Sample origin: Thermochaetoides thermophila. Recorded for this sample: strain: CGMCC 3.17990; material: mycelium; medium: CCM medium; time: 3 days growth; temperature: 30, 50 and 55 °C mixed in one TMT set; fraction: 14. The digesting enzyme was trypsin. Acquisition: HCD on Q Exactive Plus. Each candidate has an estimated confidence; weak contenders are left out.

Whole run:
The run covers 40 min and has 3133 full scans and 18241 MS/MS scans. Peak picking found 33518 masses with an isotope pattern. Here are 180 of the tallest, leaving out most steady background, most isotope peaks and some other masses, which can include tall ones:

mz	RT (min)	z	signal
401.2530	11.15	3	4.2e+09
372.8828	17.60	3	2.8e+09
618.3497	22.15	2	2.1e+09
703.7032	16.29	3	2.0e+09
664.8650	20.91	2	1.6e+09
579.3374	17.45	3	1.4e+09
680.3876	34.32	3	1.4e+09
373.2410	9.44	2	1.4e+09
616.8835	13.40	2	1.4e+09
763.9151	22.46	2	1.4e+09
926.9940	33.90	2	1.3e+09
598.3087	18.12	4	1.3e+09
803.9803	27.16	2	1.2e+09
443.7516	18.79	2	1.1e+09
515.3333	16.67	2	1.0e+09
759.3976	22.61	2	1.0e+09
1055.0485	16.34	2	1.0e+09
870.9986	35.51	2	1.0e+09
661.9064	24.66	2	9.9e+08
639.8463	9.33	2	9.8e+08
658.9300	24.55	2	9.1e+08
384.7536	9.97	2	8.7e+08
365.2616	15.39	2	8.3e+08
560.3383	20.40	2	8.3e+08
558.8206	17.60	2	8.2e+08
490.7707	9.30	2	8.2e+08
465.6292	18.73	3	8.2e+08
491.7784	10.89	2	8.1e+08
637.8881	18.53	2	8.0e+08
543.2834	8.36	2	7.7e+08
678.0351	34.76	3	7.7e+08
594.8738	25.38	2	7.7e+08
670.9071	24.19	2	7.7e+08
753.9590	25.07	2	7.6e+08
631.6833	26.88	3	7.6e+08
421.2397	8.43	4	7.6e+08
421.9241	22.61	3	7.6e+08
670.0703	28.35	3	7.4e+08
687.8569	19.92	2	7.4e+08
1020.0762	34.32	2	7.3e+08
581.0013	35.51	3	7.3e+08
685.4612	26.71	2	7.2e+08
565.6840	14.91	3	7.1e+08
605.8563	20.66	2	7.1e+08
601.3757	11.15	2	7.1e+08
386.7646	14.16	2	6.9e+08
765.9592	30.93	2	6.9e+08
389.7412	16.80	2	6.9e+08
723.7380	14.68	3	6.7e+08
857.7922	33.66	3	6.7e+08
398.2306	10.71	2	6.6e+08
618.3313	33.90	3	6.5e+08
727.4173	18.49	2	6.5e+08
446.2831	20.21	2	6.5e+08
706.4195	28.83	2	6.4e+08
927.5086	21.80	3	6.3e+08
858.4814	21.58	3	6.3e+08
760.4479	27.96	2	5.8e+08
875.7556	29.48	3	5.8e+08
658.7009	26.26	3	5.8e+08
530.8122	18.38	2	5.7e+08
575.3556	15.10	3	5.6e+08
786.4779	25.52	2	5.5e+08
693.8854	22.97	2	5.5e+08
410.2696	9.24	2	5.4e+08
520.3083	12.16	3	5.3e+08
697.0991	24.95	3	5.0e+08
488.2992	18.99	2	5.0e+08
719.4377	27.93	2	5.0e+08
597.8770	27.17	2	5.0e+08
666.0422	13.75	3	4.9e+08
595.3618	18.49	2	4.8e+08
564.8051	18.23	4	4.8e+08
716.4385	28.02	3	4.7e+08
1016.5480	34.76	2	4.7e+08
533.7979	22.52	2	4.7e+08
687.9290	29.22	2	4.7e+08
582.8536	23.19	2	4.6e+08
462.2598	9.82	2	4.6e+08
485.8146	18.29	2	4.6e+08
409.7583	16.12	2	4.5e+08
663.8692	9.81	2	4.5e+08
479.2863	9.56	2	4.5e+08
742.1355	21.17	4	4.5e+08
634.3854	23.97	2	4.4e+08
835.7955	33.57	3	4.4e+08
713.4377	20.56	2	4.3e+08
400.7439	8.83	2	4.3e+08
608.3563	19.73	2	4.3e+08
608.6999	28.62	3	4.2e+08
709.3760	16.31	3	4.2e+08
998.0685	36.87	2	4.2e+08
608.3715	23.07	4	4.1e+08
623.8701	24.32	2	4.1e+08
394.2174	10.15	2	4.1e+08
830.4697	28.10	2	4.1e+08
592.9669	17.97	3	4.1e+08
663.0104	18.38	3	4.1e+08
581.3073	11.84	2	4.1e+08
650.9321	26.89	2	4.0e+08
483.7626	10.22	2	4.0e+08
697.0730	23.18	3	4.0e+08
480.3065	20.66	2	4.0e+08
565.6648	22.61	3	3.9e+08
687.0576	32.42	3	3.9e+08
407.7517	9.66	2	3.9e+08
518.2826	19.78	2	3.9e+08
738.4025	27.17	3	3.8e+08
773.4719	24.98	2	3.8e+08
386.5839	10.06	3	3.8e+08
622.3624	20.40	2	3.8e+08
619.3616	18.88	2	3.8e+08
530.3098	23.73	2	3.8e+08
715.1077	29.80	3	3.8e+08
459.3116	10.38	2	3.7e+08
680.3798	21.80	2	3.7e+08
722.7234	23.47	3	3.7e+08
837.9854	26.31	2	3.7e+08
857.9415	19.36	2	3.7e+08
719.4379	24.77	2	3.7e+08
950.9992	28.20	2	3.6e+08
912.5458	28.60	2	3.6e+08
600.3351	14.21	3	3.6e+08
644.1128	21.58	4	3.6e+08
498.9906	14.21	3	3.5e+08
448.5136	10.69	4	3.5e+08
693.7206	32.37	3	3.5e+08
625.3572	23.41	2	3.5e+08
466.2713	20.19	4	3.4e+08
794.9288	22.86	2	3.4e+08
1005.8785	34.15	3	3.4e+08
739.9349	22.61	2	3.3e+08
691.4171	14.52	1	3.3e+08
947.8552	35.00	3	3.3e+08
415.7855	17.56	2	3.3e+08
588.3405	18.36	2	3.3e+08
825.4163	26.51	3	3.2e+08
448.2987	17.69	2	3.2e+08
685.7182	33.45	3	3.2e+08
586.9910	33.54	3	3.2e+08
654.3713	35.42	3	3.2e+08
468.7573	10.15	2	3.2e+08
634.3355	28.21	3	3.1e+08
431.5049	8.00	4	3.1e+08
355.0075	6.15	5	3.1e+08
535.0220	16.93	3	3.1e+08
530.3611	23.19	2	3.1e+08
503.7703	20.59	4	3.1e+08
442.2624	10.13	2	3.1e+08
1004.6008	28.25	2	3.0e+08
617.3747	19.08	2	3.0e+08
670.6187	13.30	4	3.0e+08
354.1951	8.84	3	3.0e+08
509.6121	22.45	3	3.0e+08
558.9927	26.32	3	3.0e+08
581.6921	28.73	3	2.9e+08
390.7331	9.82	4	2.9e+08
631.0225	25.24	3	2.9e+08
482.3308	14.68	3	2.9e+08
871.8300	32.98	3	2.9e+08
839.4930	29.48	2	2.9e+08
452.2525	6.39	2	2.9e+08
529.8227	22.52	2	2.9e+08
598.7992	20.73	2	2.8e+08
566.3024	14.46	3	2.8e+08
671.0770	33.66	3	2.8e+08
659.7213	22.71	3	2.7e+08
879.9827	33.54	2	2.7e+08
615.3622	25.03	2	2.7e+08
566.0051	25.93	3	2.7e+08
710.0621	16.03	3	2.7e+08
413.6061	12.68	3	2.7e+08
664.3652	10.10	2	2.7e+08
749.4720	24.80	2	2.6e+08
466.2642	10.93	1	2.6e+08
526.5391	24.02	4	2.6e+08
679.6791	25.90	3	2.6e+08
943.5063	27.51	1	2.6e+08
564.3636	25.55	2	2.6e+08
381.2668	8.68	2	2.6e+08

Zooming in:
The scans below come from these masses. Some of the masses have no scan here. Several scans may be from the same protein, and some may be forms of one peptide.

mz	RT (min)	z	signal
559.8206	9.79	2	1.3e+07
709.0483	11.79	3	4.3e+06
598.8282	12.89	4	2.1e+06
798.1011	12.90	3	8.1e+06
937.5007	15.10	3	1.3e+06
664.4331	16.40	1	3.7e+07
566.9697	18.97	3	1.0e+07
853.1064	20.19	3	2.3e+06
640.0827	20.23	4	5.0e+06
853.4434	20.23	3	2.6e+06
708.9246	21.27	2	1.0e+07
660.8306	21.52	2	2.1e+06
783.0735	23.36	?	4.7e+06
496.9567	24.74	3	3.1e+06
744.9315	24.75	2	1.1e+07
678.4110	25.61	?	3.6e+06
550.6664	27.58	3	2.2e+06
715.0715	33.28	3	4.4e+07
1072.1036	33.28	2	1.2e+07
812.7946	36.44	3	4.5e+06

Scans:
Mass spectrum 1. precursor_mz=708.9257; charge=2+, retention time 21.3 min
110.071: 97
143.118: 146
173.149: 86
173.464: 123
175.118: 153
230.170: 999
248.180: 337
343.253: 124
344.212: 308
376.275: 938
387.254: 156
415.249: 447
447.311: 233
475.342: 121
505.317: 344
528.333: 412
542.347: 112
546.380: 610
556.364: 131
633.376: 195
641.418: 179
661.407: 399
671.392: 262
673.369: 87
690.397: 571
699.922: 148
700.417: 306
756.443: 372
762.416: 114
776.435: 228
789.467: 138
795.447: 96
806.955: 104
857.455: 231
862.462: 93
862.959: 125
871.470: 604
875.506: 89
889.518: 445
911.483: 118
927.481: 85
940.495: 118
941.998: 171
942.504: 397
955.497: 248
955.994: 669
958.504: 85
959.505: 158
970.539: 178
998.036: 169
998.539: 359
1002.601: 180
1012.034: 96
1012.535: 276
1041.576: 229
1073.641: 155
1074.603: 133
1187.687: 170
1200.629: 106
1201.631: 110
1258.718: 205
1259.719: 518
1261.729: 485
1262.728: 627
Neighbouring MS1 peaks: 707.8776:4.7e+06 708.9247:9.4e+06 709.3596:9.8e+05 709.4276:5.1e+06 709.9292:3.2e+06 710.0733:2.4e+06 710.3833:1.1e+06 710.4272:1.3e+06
Candidate peptides:
- [TMT6plex]-LAQIEADAK[TMT6plex]	confident
Peaks accounted for: {"230.170": "tag ion", "343.253": "b1", "376.275": "y1", "447.311": "y2", "542.347": "b3", "633.376": "y4", "699.922": "precursor-H2O 2+", "700.417": "precursor-NH3 2+", "762.416": "y5", "875.506": "y6", "970.539": "b7", "1041.576": "b8", "1074.603": "y8"}

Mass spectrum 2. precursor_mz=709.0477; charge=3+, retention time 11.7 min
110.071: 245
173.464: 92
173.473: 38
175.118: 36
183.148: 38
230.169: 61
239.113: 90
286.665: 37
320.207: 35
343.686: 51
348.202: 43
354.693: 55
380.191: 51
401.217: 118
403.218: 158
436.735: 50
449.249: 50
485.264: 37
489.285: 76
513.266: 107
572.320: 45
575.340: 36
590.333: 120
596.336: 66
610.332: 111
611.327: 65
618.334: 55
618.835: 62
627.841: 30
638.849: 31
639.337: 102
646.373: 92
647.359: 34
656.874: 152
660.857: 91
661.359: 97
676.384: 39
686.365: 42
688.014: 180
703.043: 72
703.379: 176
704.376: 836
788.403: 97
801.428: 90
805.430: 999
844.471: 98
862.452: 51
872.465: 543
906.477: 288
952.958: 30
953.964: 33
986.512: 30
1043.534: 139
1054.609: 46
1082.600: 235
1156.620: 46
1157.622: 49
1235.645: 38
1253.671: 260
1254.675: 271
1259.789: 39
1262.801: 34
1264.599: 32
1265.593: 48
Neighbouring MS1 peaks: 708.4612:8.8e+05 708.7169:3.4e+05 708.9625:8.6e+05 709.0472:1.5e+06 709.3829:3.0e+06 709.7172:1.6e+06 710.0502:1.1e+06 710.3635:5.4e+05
Candidate peptides:
- [TMT6plex]-TSATNPAPLHTPPGPNAPR	confident
Peaks accounted for: {"110.071": "Imm-H", "175.118": "y1", "230.169": "tag ion", "239.113": "int(HT)", "348.202": "int(PLH)", "354.693": "y7 2+", "380.191": "int(NPAP)", "403.218": "y8 2+", "449.249": "int(PLHT)", "489.285": "b3", "513.266": "y10-H2O 2+", "572.320": "b4-H2O", "590.333": "b4", "610.332": "b10 2+", "611.327": "y6", "618.334": "y12-H2O 2+", "618.835": "y12-H2O 2+ isotope", "660.857": "b11 2+", "661.359": "b11 2+ isotope", "676.384": "a5", "686.365": "b5-H2O", "703.043": "precursor-H2O 3+", "703.379": "precursor-NH3 3+", "704.376": "b5", "788.403": "y8-NH3", "801.428": "b6", "805.430": "y8", "844.471": "a7", "872.465": "b7", "906.477": "y9", "1043.534": "y10", "1054.609": "a9", "1082.600": "b9", "1156.620": "y11", "1157.622": "y11 isotope", "1253.671": "y12", "1254.675": "y12 isotope"}

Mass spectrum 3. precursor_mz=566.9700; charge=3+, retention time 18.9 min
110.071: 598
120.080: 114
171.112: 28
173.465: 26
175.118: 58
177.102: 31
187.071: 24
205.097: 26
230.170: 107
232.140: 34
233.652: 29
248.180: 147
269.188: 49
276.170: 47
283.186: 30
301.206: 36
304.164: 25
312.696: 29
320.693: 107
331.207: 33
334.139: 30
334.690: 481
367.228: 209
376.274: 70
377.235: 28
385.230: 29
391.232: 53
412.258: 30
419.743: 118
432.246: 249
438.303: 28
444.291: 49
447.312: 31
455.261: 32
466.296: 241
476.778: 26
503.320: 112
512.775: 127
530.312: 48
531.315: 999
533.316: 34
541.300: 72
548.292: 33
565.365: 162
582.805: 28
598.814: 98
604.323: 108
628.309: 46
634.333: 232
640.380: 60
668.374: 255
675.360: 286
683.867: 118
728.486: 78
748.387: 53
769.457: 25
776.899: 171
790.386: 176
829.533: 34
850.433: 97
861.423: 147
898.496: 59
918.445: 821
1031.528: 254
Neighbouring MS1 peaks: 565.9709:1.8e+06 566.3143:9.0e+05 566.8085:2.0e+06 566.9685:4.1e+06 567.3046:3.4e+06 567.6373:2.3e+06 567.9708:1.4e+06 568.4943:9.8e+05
Candidate peptides:
- [TMT6plex]-AMVHLGADAC[Carbamidomethyl]IVGR	confident
Peaks accounted for: {"110.071": "Imm-H", "171.112": "int(LG)", "175.118": "y1", "187.071": "int(AD)", "230.170": "tag ion", "232.140": "y2", "301.206": "b1", "331.207": "y3", "334.690": "b4 2+", "391.232": "b5 2+", "419.743": "b6 2+", "432.246": "b2", "444.291": "y4", "455.261": "b7 2+", "503.320": "a3", "512.775": "b8 2+", "531.315": "b3", "548.292": "b9 2+", "604.323": "y5", "628.309": "b10 2+", "634.333": "y12 2+", "640.380": "a4", "668.374": "b4", "675.360": "y6", "790.386": "y7", "861.423": "y8", "918.445": "y9", "1031.528": "y10"}

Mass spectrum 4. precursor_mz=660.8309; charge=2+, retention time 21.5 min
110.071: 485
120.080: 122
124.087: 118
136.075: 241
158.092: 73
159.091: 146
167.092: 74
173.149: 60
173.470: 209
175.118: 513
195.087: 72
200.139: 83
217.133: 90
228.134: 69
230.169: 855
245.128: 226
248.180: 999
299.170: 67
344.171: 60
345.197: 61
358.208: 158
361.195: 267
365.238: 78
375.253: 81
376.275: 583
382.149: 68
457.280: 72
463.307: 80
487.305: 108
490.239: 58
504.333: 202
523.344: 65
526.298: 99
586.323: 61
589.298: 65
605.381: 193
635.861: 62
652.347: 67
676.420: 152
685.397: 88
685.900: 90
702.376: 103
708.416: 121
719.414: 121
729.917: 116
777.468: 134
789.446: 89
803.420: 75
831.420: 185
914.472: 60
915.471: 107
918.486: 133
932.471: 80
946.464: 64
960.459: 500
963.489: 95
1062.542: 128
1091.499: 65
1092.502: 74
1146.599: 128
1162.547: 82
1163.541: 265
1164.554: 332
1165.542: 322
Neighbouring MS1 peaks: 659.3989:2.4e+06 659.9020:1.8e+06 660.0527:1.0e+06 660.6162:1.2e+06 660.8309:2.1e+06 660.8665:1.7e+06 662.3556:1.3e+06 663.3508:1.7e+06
Candidate peptides:
- [TMT6plex]-MGGGGLEEWR	leaning
Peaks accounted for: {"158.092": "y1-NH3", "159.091": "Imm-W", "175.118": "y1", "230.169": "tag ion", "344.171": "y2-NH3", "361.195": "y2", "490.239": "y3", "589.298": "b5", "702.376": "b6", "803.420": "a7", "831.420": "b7", "932.471": "a8", "960.459": "b8"}

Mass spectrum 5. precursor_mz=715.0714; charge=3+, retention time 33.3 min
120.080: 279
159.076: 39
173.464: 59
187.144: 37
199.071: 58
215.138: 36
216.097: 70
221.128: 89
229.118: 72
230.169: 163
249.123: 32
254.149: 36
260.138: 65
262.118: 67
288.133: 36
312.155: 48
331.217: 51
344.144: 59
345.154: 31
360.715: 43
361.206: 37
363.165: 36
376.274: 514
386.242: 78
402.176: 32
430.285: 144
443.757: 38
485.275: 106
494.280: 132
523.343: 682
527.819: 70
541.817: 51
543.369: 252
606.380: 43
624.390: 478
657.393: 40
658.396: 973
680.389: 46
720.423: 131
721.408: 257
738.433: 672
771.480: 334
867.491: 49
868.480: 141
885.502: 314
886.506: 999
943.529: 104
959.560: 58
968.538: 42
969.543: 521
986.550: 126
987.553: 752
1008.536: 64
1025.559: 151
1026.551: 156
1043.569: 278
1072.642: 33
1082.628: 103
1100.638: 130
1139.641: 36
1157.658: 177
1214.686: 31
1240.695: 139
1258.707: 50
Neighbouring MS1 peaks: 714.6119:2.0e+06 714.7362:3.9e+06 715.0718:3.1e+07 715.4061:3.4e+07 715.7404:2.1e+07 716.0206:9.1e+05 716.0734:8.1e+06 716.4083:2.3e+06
Candidate peptides:
- [TMT6plex]-TVIDIDTLGTFNTFK[TMT6plex]	confident
Peaks accounted for: {"120.080": "Imm-F", "159.076": "int(GT)", "187.144": "int(TL-CO)", "215.138": "int(TL)", "216.097": "int(NT)", "221.128": "int(TF-CO)", "229.118": "int(ID)", "230.169": "tag ion", "249.123": "int(TF)", "262.118": "int(FN)", "331.217": "b1", "344.144": "int(DID)", "345.154": "int(TFN-H2O)", "360.715": "y4-H2O 2+", "361.206": "y4-NH3 2+", "363.165": "int(TFN)", "376.274": "y1", "430.285": "b2", "523.343": "y2", "543.369": "b3", "606.380": "y3-H2O", "624.390": "y3", "658.396": "b4", "720.423": "y4-H2O", "721.408": "y4-NH3", "738.433": "y4", "771.480": "b5", "867.491": "y5-H2O", "868.480": "y5-NH3", "885.502": "y5", "886.506": "b6", "959.560": "a7", "968.538": "y6-H2O", "969.543": "b7-H2O", "986.550": "y6", "987.553": "b7", "1025.559": "y7-H2O", "1026.551": "y7-NH3", "1043.569": "y7", "1072.642": "a8", "1082.628": "b8-H2O", "1100.638": "b8", "1139.641": "b9-H2O", "1157.658": "b9", "1240.695": "b10-H2O", "1258.707": "b10"}

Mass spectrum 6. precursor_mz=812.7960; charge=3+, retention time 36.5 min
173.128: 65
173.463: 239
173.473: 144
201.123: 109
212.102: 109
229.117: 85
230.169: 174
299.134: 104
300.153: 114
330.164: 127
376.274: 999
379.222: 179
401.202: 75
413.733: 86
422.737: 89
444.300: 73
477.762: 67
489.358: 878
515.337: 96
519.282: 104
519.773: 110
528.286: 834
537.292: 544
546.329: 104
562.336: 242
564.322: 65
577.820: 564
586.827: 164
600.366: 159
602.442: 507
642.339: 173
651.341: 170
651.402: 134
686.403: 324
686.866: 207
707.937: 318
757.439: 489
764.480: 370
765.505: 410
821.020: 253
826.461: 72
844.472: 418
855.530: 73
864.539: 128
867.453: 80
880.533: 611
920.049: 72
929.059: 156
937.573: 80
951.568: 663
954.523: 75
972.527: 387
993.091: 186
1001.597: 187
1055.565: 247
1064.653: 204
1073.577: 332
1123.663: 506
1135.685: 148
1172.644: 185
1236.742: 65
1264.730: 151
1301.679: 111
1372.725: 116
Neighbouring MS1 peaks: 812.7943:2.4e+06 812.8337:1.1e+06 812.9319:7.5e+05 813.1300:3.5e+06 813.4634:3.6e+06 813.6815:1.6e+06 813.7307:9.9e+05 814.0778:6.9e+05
Candidate peptides:
- [TMT6plex]-TIAGNASQTVEALADYLIK[TMT6plex]	confident
Peaks accounted for: {"173.128": "int(TV-CO)", "201.123": "int(TV)", "229.117": "int(VE)", "230.169": "tag ion", "300.153": "int(VEA)", "330.164": "int(TVE)", "376.274": "y1", "401.202": "int(TVEA)", "444.300": "b2", "489.358": "y2", "515.337": "b3", "602.442": "y3", "686.403": "b5", "757.439": "b6", "765.505": "y4", "826.461": "b7-H2O", "844.472": "b7", "880.533": "y5", "951.568": "y6", "954.523": "b8-H2O", "972.527": "b8", "1055.565": "b9-H2O", "1064.653": "y7", "1073.577": "b9", "1135.685": "y8", "1172.644": "b10", "1264.730": "y9", "1301.679": "b11", "1372.725": "b12"}

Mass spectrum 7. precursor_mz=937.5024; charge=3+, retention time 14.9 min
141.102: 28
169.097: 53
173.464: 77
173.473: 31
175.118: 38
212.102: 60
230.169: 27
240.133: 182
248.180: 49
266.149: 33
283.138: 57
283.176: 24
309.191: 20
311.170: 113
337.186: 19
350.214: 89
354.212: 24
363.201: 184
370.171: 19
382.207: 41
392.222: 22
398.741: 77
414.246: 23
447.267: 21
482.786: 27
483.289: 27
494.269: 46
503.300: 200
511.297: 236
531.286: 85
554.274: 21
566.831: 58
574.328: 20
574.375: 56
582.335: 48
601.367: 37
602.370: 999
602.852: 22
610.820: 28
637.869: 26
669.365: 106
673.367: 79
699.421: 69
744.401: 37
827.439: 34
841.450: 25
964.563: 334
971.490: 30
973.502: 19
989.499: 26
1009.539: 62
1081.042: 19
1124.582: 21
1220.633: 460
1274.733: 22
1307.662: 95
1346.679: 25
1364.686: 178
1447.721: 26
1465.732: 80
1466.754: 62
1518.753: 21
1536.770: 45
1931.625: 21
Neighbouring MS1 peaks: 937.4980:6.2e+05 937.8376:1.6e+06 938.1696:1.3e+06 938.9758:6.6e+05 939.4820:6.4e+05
Candidate peptides:
- [TMT6plex]-TTAVPPPAPAAAATGSPNAPTASAPPAAR	confident
Peaks accounted for: {"141.102": "int(PA-CO)", "169.097": "int(PA)", "175.118": "y1", "212.102": "int(PN)", "230.169": "tag ion", "240.133": "int(APA)", "266.149": "int(PPA)", "283.138": "int(PNA)", "311.170": "int(APAA)", "337.186": "int(PAPA)", "363.201": "int(PPPA)", "370.171": "int(SPNA)", "382.207": "int(PAAAA)", "414.246": "y4", "494.269": "y5-NH3", "503.300": "b3", "511.297": "y5", "574.375": "a4", "582.335": "y6", "602.370": "b4", "610.820": "y13 2+", "669.365": "y7", "699.421": "b5", "841.450": "y9", "964.563": "b8", "1009.539": "y11", "1220.633": "y13", "1274.733": "b12", "1307.662": "y14", "1346.679": "y15-H2O", "1364.686": "y15", "1447.721": "y16-H2O", "1465.732": "y16", "1518.753": "y17-H2O", "1536.770": "y17"}

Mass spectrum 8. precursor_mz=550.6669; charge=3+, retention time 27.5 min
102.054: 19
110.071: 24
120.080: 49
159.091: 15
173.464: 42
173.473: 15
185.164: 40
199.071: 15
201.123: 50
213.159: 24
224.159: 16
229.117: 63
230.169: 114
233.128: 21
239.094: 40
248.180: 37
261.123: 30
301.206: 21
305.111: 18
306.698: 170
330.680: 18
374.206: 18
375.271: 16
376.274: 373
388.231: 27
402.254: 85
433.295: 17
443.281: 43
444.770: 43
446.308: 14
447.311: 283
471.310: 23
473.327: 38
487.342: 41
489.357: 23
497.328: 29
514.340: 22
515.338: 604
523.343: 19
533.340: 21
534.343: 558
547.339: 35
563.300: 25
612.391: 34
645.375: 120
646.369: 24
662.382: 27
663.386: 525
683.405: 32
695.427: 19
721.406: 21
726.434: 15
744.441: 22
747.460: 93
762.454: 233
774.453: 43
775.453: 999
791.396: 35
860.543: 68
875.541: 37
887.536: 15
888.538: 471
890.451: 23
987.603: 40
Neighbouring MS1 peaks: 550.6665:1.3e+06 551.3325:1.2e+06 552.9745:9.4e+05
Candidate peptides:
- [TMT6plex]-ATIPYLVESAK[TMT6plex]	confident
Peaks accounted for: {"102.054": "Imm-E", "185.164": "int(LV-CO)", "201.123": "int(VE-CO)", "213.159": "int(LV)", "224.159": "y2 2+", "229.117": "int(VE)", "230.169": "tag ion", "233.128": "int(PY-CO)", "261.123": "int(PY)", "301.206": "b1", "374.206": "int(IPY)", "376.274": "y1", "402.254": "b2", "447.311": "y2", "487.342": "a3", "497.328": "b3-H2O", "515.338": "b3", "534.343": "y3", "612.391": "b4", "645.375": "y4-H2O", "663.386": "y4", "744.441": "y5-H2O", "747.460": "a5", "762.454": "y5", "775.453": "b5", "860.543": "a6", "875.541": "y6", "888.538": "b6", "987.603": "b7"}

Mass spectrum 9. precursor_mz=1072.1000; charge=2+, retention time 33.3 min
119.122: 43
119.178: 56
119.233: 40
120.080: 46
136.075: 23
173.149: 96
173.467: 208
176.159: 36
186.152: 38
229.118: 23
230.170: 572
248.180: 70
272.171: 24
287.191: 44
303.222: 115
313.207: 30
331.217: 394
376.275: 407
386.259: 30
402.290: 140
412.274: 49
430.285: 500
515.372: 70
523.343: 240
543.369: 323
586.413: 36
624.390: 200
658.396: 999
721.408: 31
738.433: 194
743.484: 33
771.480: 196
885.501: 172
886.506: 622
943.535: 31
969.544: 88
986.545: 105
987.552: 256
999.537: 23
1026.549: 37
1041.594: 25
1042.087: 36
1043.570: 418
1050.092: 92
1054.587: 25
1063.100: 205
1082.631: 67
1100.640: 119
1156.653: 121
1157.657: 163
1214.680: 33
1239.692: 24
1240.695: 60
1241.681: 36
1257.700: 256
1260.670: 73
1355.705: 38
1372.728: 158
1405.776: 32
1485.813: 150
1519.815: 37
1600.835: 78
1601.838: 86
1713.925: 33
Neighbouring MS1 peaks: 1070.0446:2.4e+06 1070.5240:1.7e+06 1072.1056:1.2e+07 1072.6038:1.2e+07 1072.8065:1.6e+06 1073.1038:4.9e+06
Same neutral mass as scan 5, at another charge and at about the same time. Shared peaks include scan 5's b9, y1, y2, y3, y4, y5, y6 and y7.
Candidate peptides:
- [TMT6plex]-TVIDIDTLGTFNTFK[TMT6plex]	confident
Peaks accounted for: {"120.080": "Imm-F", "229.118": "int(ID)", "230.170": "tag ion", "303.222": "a1", "331.217": "b1", "376.275": "y1", "402.290": "a2", "412.274": "b2-H2O", "430.285": "b2", "515.372": "a3", "523.343": "y2", "543.369": "b3", "624.390": "y3", "658.396": "b4", "721.408": "y4-NH3", "738.433": "y4", "743.484": "a5", "771.480": "b5", "885.501": "y5", "886.506": "b6", "969.544": "b7-H2O", "986.545": "y6", "987.552": "b7", "1026.549": "y7-NH3", "1043.570": "y7", "1063.100": "precursor-H2O 2+", "1082.631": "b8-H2O", "1100.640": "b8", "1156.653": "y8", "1157.657": "b9", "1239.692": "y9-H2O", "1240.695": "b10-H2O", "1257.700": "y9", "1355.705": "y10-NH3", "1372.728": "y10", "1405.776": "b11", "1485.813": "y11", "1519.815": "b12", "1600.835": "y12", "1601.838": "y12 isotope", "1713.925": "y13"}

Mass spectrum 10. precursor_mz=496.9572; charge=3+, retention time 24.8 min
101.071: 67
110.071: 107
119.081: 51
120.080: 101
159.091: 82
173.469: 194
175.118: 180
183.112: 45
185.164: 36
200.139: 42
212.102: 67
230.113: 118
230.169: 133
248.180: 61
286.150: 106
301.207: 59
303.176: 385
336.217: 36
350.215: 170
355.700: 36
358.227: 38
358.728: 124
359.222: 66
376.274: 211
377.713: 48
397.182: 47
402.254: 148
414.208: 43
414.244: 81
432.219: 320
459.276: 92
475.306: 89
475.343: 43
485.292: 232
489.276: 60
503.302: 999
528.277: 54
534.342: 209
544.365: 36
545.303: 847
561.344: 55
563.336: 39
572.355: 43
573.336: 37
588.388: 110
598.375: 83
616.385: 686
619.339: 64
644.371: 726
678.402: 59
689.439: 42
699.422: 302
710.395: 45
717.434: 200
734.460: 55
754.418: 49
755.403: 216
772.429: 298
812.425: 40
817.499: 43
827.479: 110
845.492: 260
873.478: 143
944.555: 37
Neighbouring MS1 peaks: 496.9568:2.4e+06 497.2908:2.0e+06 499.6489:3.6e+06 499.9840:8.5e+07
Candidate peptides:
- [TMT6plex]-ATTLTQVLEQR	confident
Peaks accounted for: {"101.071": "Imm-Q", "175.118": "y1", "212.102": "int(TQ-H2O)", "230.113": "int(TQ)", "230.169": "tag ion", "286.150": "y2-NH3", "301.207": "b1", "303.176": "y2", "377.713": "y6-H2O 2+", "402.254": "b2", "414.208": "y3-H2O", "432.219": "y3", "475.306": "a3", "485.292": "b3-H2O", "503.302": "b3", "528.277": "y4-NH3", "545.303": "y4", "588.388": "a4", "598.375": "b4-H2O", "616.385": "b4", "644.371": "y5", "689.439": "a5", "699.422": "b5-H2O", "717.434": "b5", "754.418": "y6-H2O", "755.403": "y6-NH3", "772.429": "y6", "817.499": "a6", "827.479": "b6-H2O", "845.492": "b6", "873.478": "y7", "944.555": "b7"}

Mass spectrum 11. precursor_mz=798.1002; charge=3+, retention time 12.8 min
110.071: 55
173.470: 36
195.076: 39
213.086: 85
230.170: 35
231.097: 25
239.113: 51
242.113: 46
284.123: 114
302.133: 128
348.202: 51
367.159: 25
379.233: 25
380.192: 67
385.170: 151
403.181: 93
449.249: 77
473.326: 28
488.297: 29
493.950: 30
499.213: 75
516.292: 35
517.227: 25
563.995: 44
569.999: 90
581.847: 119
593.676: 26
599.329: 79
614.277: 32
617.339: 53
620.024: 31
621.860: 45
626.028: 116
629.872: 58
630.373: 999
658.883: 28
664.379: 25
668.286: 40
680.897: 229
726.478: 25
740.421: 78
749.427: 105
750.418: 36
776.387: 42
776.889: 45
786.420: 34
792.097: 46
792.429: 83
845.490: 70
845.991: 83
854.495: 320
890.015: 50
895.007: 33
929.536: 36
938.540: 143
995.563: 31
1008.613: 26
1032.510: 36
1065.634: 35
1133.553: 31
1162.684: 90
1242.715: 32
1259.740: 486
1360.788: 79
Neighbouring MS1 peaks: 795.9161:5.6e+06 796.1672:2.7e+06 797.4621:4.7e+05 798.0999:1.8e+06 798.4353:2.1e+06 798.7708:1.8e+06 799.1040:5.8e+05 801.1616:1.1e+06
Candidate peptides:
- [Acetyl]-TSATNPAPLHTPPGPNAPRPK[TMT6plex]	confident
Peaks accounted for: {"110.071": "Imm-H", "213.086": "b2-H2O", "230.170": "tag ion", "231.097": "b2", "239.113": "int(HT)", "284.123": "b3-H2O", "302.133": "b3", "348.202": "int(PLH)", "379.233": "int(PAPL)", "380.192": "int(NPAP)", "385.170": "b4-H2O", "403.181": "b4", "449.249": "int(PLHT)", "473.326": "y2", "499.213": "b5-H2O", "516.292": "int(PAPLH)", "517.227": "b5", "581.847": "y9 2+", "614.277": "b6", "617.339": "int(PAPLHT)", "621.860": "y10-NH3 2+", "630.373": "y10 2+", "668.286": "b7-NH3", "680.897": "y11 2+", "726.478": "y4", "740.421": "y12-H2O 2+", "749.427": "y12 2+", "750.418": "y20 3+", "792.097": "precursor-H2O 3+", "792.429": "precursor-NH3 3+", "845.490": "y14-H2O 2+", "845.991": "y14-H2O 2+ isotope", "854.495": "y14 2+", "890.015": "y15 2+", "929.536": "y16-H2O 2+", "938.540": "y16 2+", "995.563": "y17 2+", "1008.613": "y7", "1032.510": "b10", "1065.634": "y8", "1133.553": "b11", "1162.684": "y9", "1242.715": "y10-NH3", "1259.740": "y10", "1360.788": "y11"}

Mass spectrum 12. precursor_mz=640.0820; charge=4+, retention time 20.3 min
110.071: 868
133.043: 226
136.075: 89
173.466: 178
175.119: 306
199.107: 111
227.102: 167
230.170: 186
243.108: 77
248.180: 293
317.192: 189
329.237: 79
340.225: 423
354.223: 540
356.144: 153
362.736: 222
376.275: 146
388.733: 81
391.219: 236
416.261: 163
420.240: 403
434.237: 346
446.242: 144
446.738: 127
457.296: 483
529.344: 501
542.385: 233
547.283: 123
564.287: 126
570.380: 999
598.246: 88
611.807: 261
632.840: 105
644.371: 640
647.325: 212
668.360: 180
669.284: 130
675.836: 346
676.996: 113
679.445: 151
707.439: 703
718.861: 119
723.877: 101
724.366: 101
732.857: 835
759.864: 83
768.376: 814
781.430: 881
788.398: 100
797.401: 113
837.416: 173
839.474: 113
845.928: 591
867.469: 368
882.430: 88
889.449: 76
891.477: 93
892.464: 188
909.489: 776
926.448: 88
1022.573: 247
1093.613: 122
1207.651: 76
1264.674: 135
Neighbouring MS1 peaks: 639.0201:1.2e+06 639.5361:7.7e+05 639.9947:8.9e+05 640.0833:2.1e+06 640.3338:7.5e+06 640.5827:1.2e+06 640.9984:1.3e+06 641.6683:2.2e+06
Candidate peptides:
- [TMT6plex]-VQIHC[Carbamidomethyl]PEEAGNAIQHDLVAAR	confident
Peaks accounted for: {"110.071": "Imm-H", "133.043": "Imm-C(cam)", "175.119": "y1", "199.107": "int(PE-CO)", "227.102": "int(PE)", "230.170": "tag ion", "243.108": "int(AGN)", "317.192": "y3", "329.237": "b1", "354.223": "b4 2+", "356.144": "int(PEE)", "391.219": "y7 2+", "416.261": "y4", "434.237": "b5 2+", "446.242": "y8-H2O 2+", "446.738": "y8-NH3 2+", "457.296": "b2", "529.344": "y5", "542.385": "a3", "547.283": "b7 2+", "564.287": "y16 3+", "570.380": "b3", "598.246": "int(PEEAGN)", "611.807": "b8 2+", "632.840": "y12 2+", "644.371": "y6", "647.325": "b9 2+", "668.360": "y13 2+", "675.836": "b10 2+", "676.996": "b16 3+", "679.445": "a4", "707.439": "b4", "723.877": "y14-H2O 2+", "724.366": "y14-NH3 2+", "732.857": "b11 2+", "759.864": "b12-NH3 2+", "768.376": "b12 2+", "781.430": "y7", "788.398": "y15-H2O 2+", "797.401": "y15 2+", "837.416": "y16-NH3 2+", "839.474": "a5", "845.928": "y16 2+", "867.469": "b5", "891.477": "y8-H2O", "892.464": "y8-NH3", "909.489": "y8", "1022.573": "y9", "1093.613": "y10", "1207.651": "y11", "1264.674": "y12"}

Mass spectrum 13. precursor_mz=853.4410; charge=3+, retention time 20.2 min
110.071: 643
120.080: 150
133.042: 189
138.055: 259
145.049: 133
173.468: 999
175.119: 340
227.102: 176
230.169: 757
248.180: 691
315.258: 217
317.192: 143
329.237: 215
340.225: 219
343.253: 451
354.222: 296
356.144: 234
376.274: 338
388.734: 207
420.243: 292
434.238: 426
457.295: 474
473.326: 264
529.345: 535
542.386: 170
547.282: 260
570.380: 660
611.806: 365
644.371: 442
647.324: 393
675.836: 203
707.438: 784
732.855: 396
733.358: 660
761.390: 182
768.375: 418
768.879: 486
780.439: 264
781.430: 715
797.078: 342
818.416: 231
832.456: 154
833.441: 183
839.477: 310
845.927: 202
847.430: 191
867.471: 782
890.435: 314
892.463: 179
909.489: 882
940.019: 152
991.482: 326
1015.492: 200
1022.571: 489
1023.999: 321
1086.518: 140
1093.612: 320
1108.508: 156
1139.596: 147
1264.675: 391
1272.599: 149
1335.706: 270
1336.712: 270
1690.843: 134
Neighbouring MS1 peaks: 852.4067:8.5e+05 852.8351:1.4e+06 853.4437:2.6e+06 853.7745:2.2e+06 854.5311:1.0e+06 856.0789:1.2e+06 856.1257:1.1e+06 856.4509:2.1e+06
Candidate peptides:
- [TMT6plex]-VQIHC[Carbamidomethyl]PEEAGNAIQHDLVAAR selected as M+1	confident
Peaks accounted for: {"110.071": "Imm-H", "133.042": "Imm-C(cam)", "175.119": "y1", "227.102": "int(PE)", "230.169": "tag ion", "317.192": "y3", "329.237": "b1", "354.222": "b4 2+", "356.144": "int(PEE)", "434.238": "b5 2+", "457.295": "b2", "529.345": "y5", "542.386": "a3", "547.282": "b7 2+", "570.380": "b3", "611.806": "b8 2+", "644.371": "y6", "647.324": "b9 2+", "675.836": "b10 2+", "707.438": "b4", "732.855": "b11 2+", "733.358": "b11 2+ isotope", "768.375": "b12 2+", "768.879": "b12 2+ isotope", "781.430": "y7", "839.477": "a5", "845.927": "y16 2+", "847.430": "precursor-NH3 3+", "867.471": "b5", "892.463": "y8-NH3", "909.489": "y8", "1022.571": "y9", "1093.612": "y10", "1264.675": "y12", "1335.706": "y13", "1336.712": "y13 isotope", "1690.843": "y16"}

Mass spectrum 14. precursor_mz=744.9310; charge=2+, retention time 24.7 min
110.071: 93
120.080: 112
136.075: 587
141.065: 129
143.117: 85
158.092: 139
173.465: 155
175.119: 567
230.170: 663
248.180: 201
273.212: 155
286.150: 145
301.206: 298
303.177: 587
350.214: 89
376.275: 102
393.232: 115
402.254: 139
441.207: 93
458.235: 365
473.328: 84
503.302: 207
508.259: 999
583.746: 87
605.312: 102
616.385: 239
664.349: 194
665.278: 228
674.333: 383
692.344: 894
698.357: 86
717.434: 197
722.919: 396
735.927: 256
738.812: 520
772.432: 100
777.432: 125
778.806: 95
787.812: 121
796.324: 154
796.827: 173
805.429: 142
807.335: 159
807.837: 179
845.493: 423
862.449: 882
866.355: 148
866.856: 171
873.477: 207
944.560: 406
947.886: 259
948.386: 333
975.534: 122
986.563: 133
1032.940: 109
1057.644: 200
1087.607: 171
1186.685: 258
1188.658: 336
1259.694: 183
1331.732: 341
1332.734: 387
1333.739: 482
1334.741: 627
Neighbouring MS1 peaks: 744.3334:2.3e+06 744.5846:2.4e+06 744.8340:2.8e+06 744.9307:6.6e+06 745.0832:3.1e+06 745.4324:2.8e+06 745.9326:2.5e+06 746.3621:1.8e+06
Same neutral mass as scan 10, in a different charge state and at about the same time. The peaks in common include that scan's b4, b5, b6, b7, y1, y2, y6 and y7.
Candidate peptides:
- [TMT6plex]-ATTLTQVLEQR	confident
Peaks accounted for: {"158.092": "y1-NH3", "175.119": "y1", "230.170": "tag ion", "273.212": "a1", "286.150": "y2-NH3", "301.206": "b1", "303.177": "y2", "402.254": "b2", "503.302": "b3", "616.385": "b4", "717.434": "b5", "735.927": "precursor-H2O 2+", "772.432": "y6", "845.493": "b6", "873.477": "y7", "944.560": "b7", "986.563": "y8", "1057.644": "b8", "1087.607": "y9", "1186.685": "b9", "1188.658": "y10"}

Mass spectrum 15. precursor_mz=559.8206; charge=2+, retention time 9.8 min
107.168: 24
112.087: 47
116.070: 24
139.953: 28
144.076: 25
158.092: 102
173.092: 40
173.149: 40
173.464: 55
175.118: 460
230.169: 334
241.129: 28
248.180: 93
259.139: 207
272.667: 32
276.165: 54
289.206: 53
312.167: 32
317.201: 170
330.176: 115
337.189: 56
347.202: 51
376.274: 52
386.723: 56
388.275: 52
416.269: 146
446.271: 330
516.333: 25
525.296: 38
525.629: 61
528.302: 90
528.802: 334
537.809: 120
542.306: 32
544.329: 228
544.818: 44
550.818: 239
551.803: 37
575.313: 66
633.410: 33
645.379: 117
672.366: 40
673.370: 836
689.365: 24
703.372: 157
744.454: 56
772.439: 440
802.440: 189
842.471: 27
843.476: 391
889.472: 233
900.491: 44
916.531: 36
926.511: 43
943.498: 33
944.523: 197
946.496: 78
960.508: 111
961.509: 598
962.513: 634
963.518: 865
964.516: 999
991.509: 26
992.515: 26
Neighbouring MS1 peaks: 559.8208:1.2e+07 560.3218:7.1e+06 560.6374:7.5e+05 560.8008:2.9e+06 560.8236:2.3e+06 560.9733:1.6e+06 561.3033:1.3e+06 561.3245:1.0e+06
Candidate peptides:
- [TMT6plex]-SVQEVATR	confident
Peaks accounted for: {"112.087": "Imm-R-NH3", "158.092": "y1-NH3", "173.092": "int(AT)", "175.118": "y1", "230.169": "tag ion", "259.139": "y2-NH3", "276.165": "y2", "289.206": "a1", "317.201": "b1", "330.176": "y3-NH3", "347.202": "y3", "388.275": "a2", "416.269": "b2", "446.271": "y4", "516.333": "a3", "544.329": "b3", "550.818": "precursor-H2O 2+", "575.313": "y5", "645.379": "a4", "673.370": "b4", "703.372": "y6", "772.439": "b5", "802.440": "y7", "843.476": "b6", "916.531": "a7", "926.511": "b7-H2O", "944.523": "b7"}

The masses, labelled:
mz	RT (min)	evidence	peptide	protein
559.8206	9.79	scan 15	[TMT6plex]-SVQEVATR	Tr-type G domain-containing protein (G0S877)
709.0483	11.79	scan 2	[TMT6plex]-TSATNPAPLHTPPGPNAPR	Glc8 protein (G0SD23)
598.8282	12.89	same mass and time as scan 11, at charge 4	[Acetyl]-TSATNPAPLHTPPGPNAPRPK[TMT6plex]	Glc8 protein (G0SD23)
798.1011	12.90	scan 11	[Acetyl]-TSATNPAPLHTPPGPNAPRPK[TMT6plex]	Glc8 protein (G0SD23)
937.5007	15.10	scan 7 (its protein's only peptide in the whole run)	[TMT6plex]-TTAVPPPAPAAAATGSPNAPTASAPPAAR	Uncharacterized protein (G0S4Q6) (rests on one peptide)
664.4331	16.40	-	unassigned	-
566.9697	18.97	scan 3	[TMT6plex]-AMVHLGADAC[Carbamidomethyl]IVGR	2,4-dienoyl-CoA reductase [(3E)-enoyl-CoA-producing] (G0S3T0)
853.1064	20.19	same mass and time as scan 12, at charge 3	[TMT6plex]-VQIHC[Carbamidomethyl]PEEAGNAIQHDLVAAR	Tr-type G domain-containing protein (G0S877)
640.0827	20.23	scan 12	[TMT6plex]-VQIHC[Carbamidomethyl]PEEAGNAIQHDLVAAR	Tr-type G domain-containing protein (G0S877)
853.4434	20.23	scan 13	[TMT6plex]-VQIHC[Carbamidomethyl]PEEAGNAIQHDLVAAR selected as M+1	Tr-type G domain-containing protein (G0S877)
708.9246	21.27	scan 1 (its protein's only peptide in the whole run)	[TMT6plex]-LAQIEADAK[TMT6plex]	DNA-directed RNA polymerase (G0S6Z1) (rests on one peptide)
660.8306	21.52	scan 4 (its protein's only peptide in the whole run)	[TMT6plex]-MGGGGLEEWR (uncertain)	Zn(2)-C6 fungal-type domain-containing protein (G0S884), if the peptide is right (rests on one peptide)
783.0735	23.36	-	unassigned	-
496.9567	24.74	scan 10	[TMT6plex]-ATTLTQVLEQR	Tr-type G domain-containing protein (G0S877)
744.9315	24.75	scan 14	[TMT6plex]-ATTLTQVLEQR	Tr-type G domain-containing protein (G0S877)
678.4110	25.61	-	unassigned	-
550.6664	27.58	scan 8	[TMT6plex]-ATIPYLVESAK[TMT6plex]	2,4-dienoyl-CoA reductase [(3E)-enoyl-CoA-producing] (G0S3T0)
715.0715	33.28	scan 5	[TMT6plex]-TVIDIDTLGTFNTFK[TMT6plex]	2,4-dienoyl-CoA reductase [(3E)-enoyl-CoA-producing] (G0S3T0)
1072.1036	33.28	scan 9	[TMT6plex]-TVIDIDTLGTFNTFK[TMT6plex]	2,4-dienoyl-CoA reductase [(3E)-enoyl-CoA-producing] (G0S3T0)
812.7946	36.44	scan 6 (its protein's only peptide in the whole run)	[TMT6plex]-TIAGNASQTVEALADYLIK[TMT6plex]	Profilin (G0S593) (rests on one peptide)

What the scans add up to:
- Scans 2 and 11: 2 peptides of Glc8 protein (CTHT_0050510, G0SD23, Chaetomium thermophilum). These scans cover residues 2-22 of its 279 residues.
- Scans 3, 5, 8 and 9: 3 peptides of 2,4-dienoyl-CoA reductase [(3E)-enoyl-CoA-producing] (CTHT_0030520, G0S3T0, Chaetomium thermophilum). These scans cover residues 40-53 and 127-152 of its 320 residues.
- Scans 10, 12, 13, 14 and 15: 3 peptides of Tr-type G domain-containing protein (CTHT_0037850, G0S877, Chaetomium thermophilum). These scans cover residues 198-205, 354-364 and 725-745 of its 870 residues.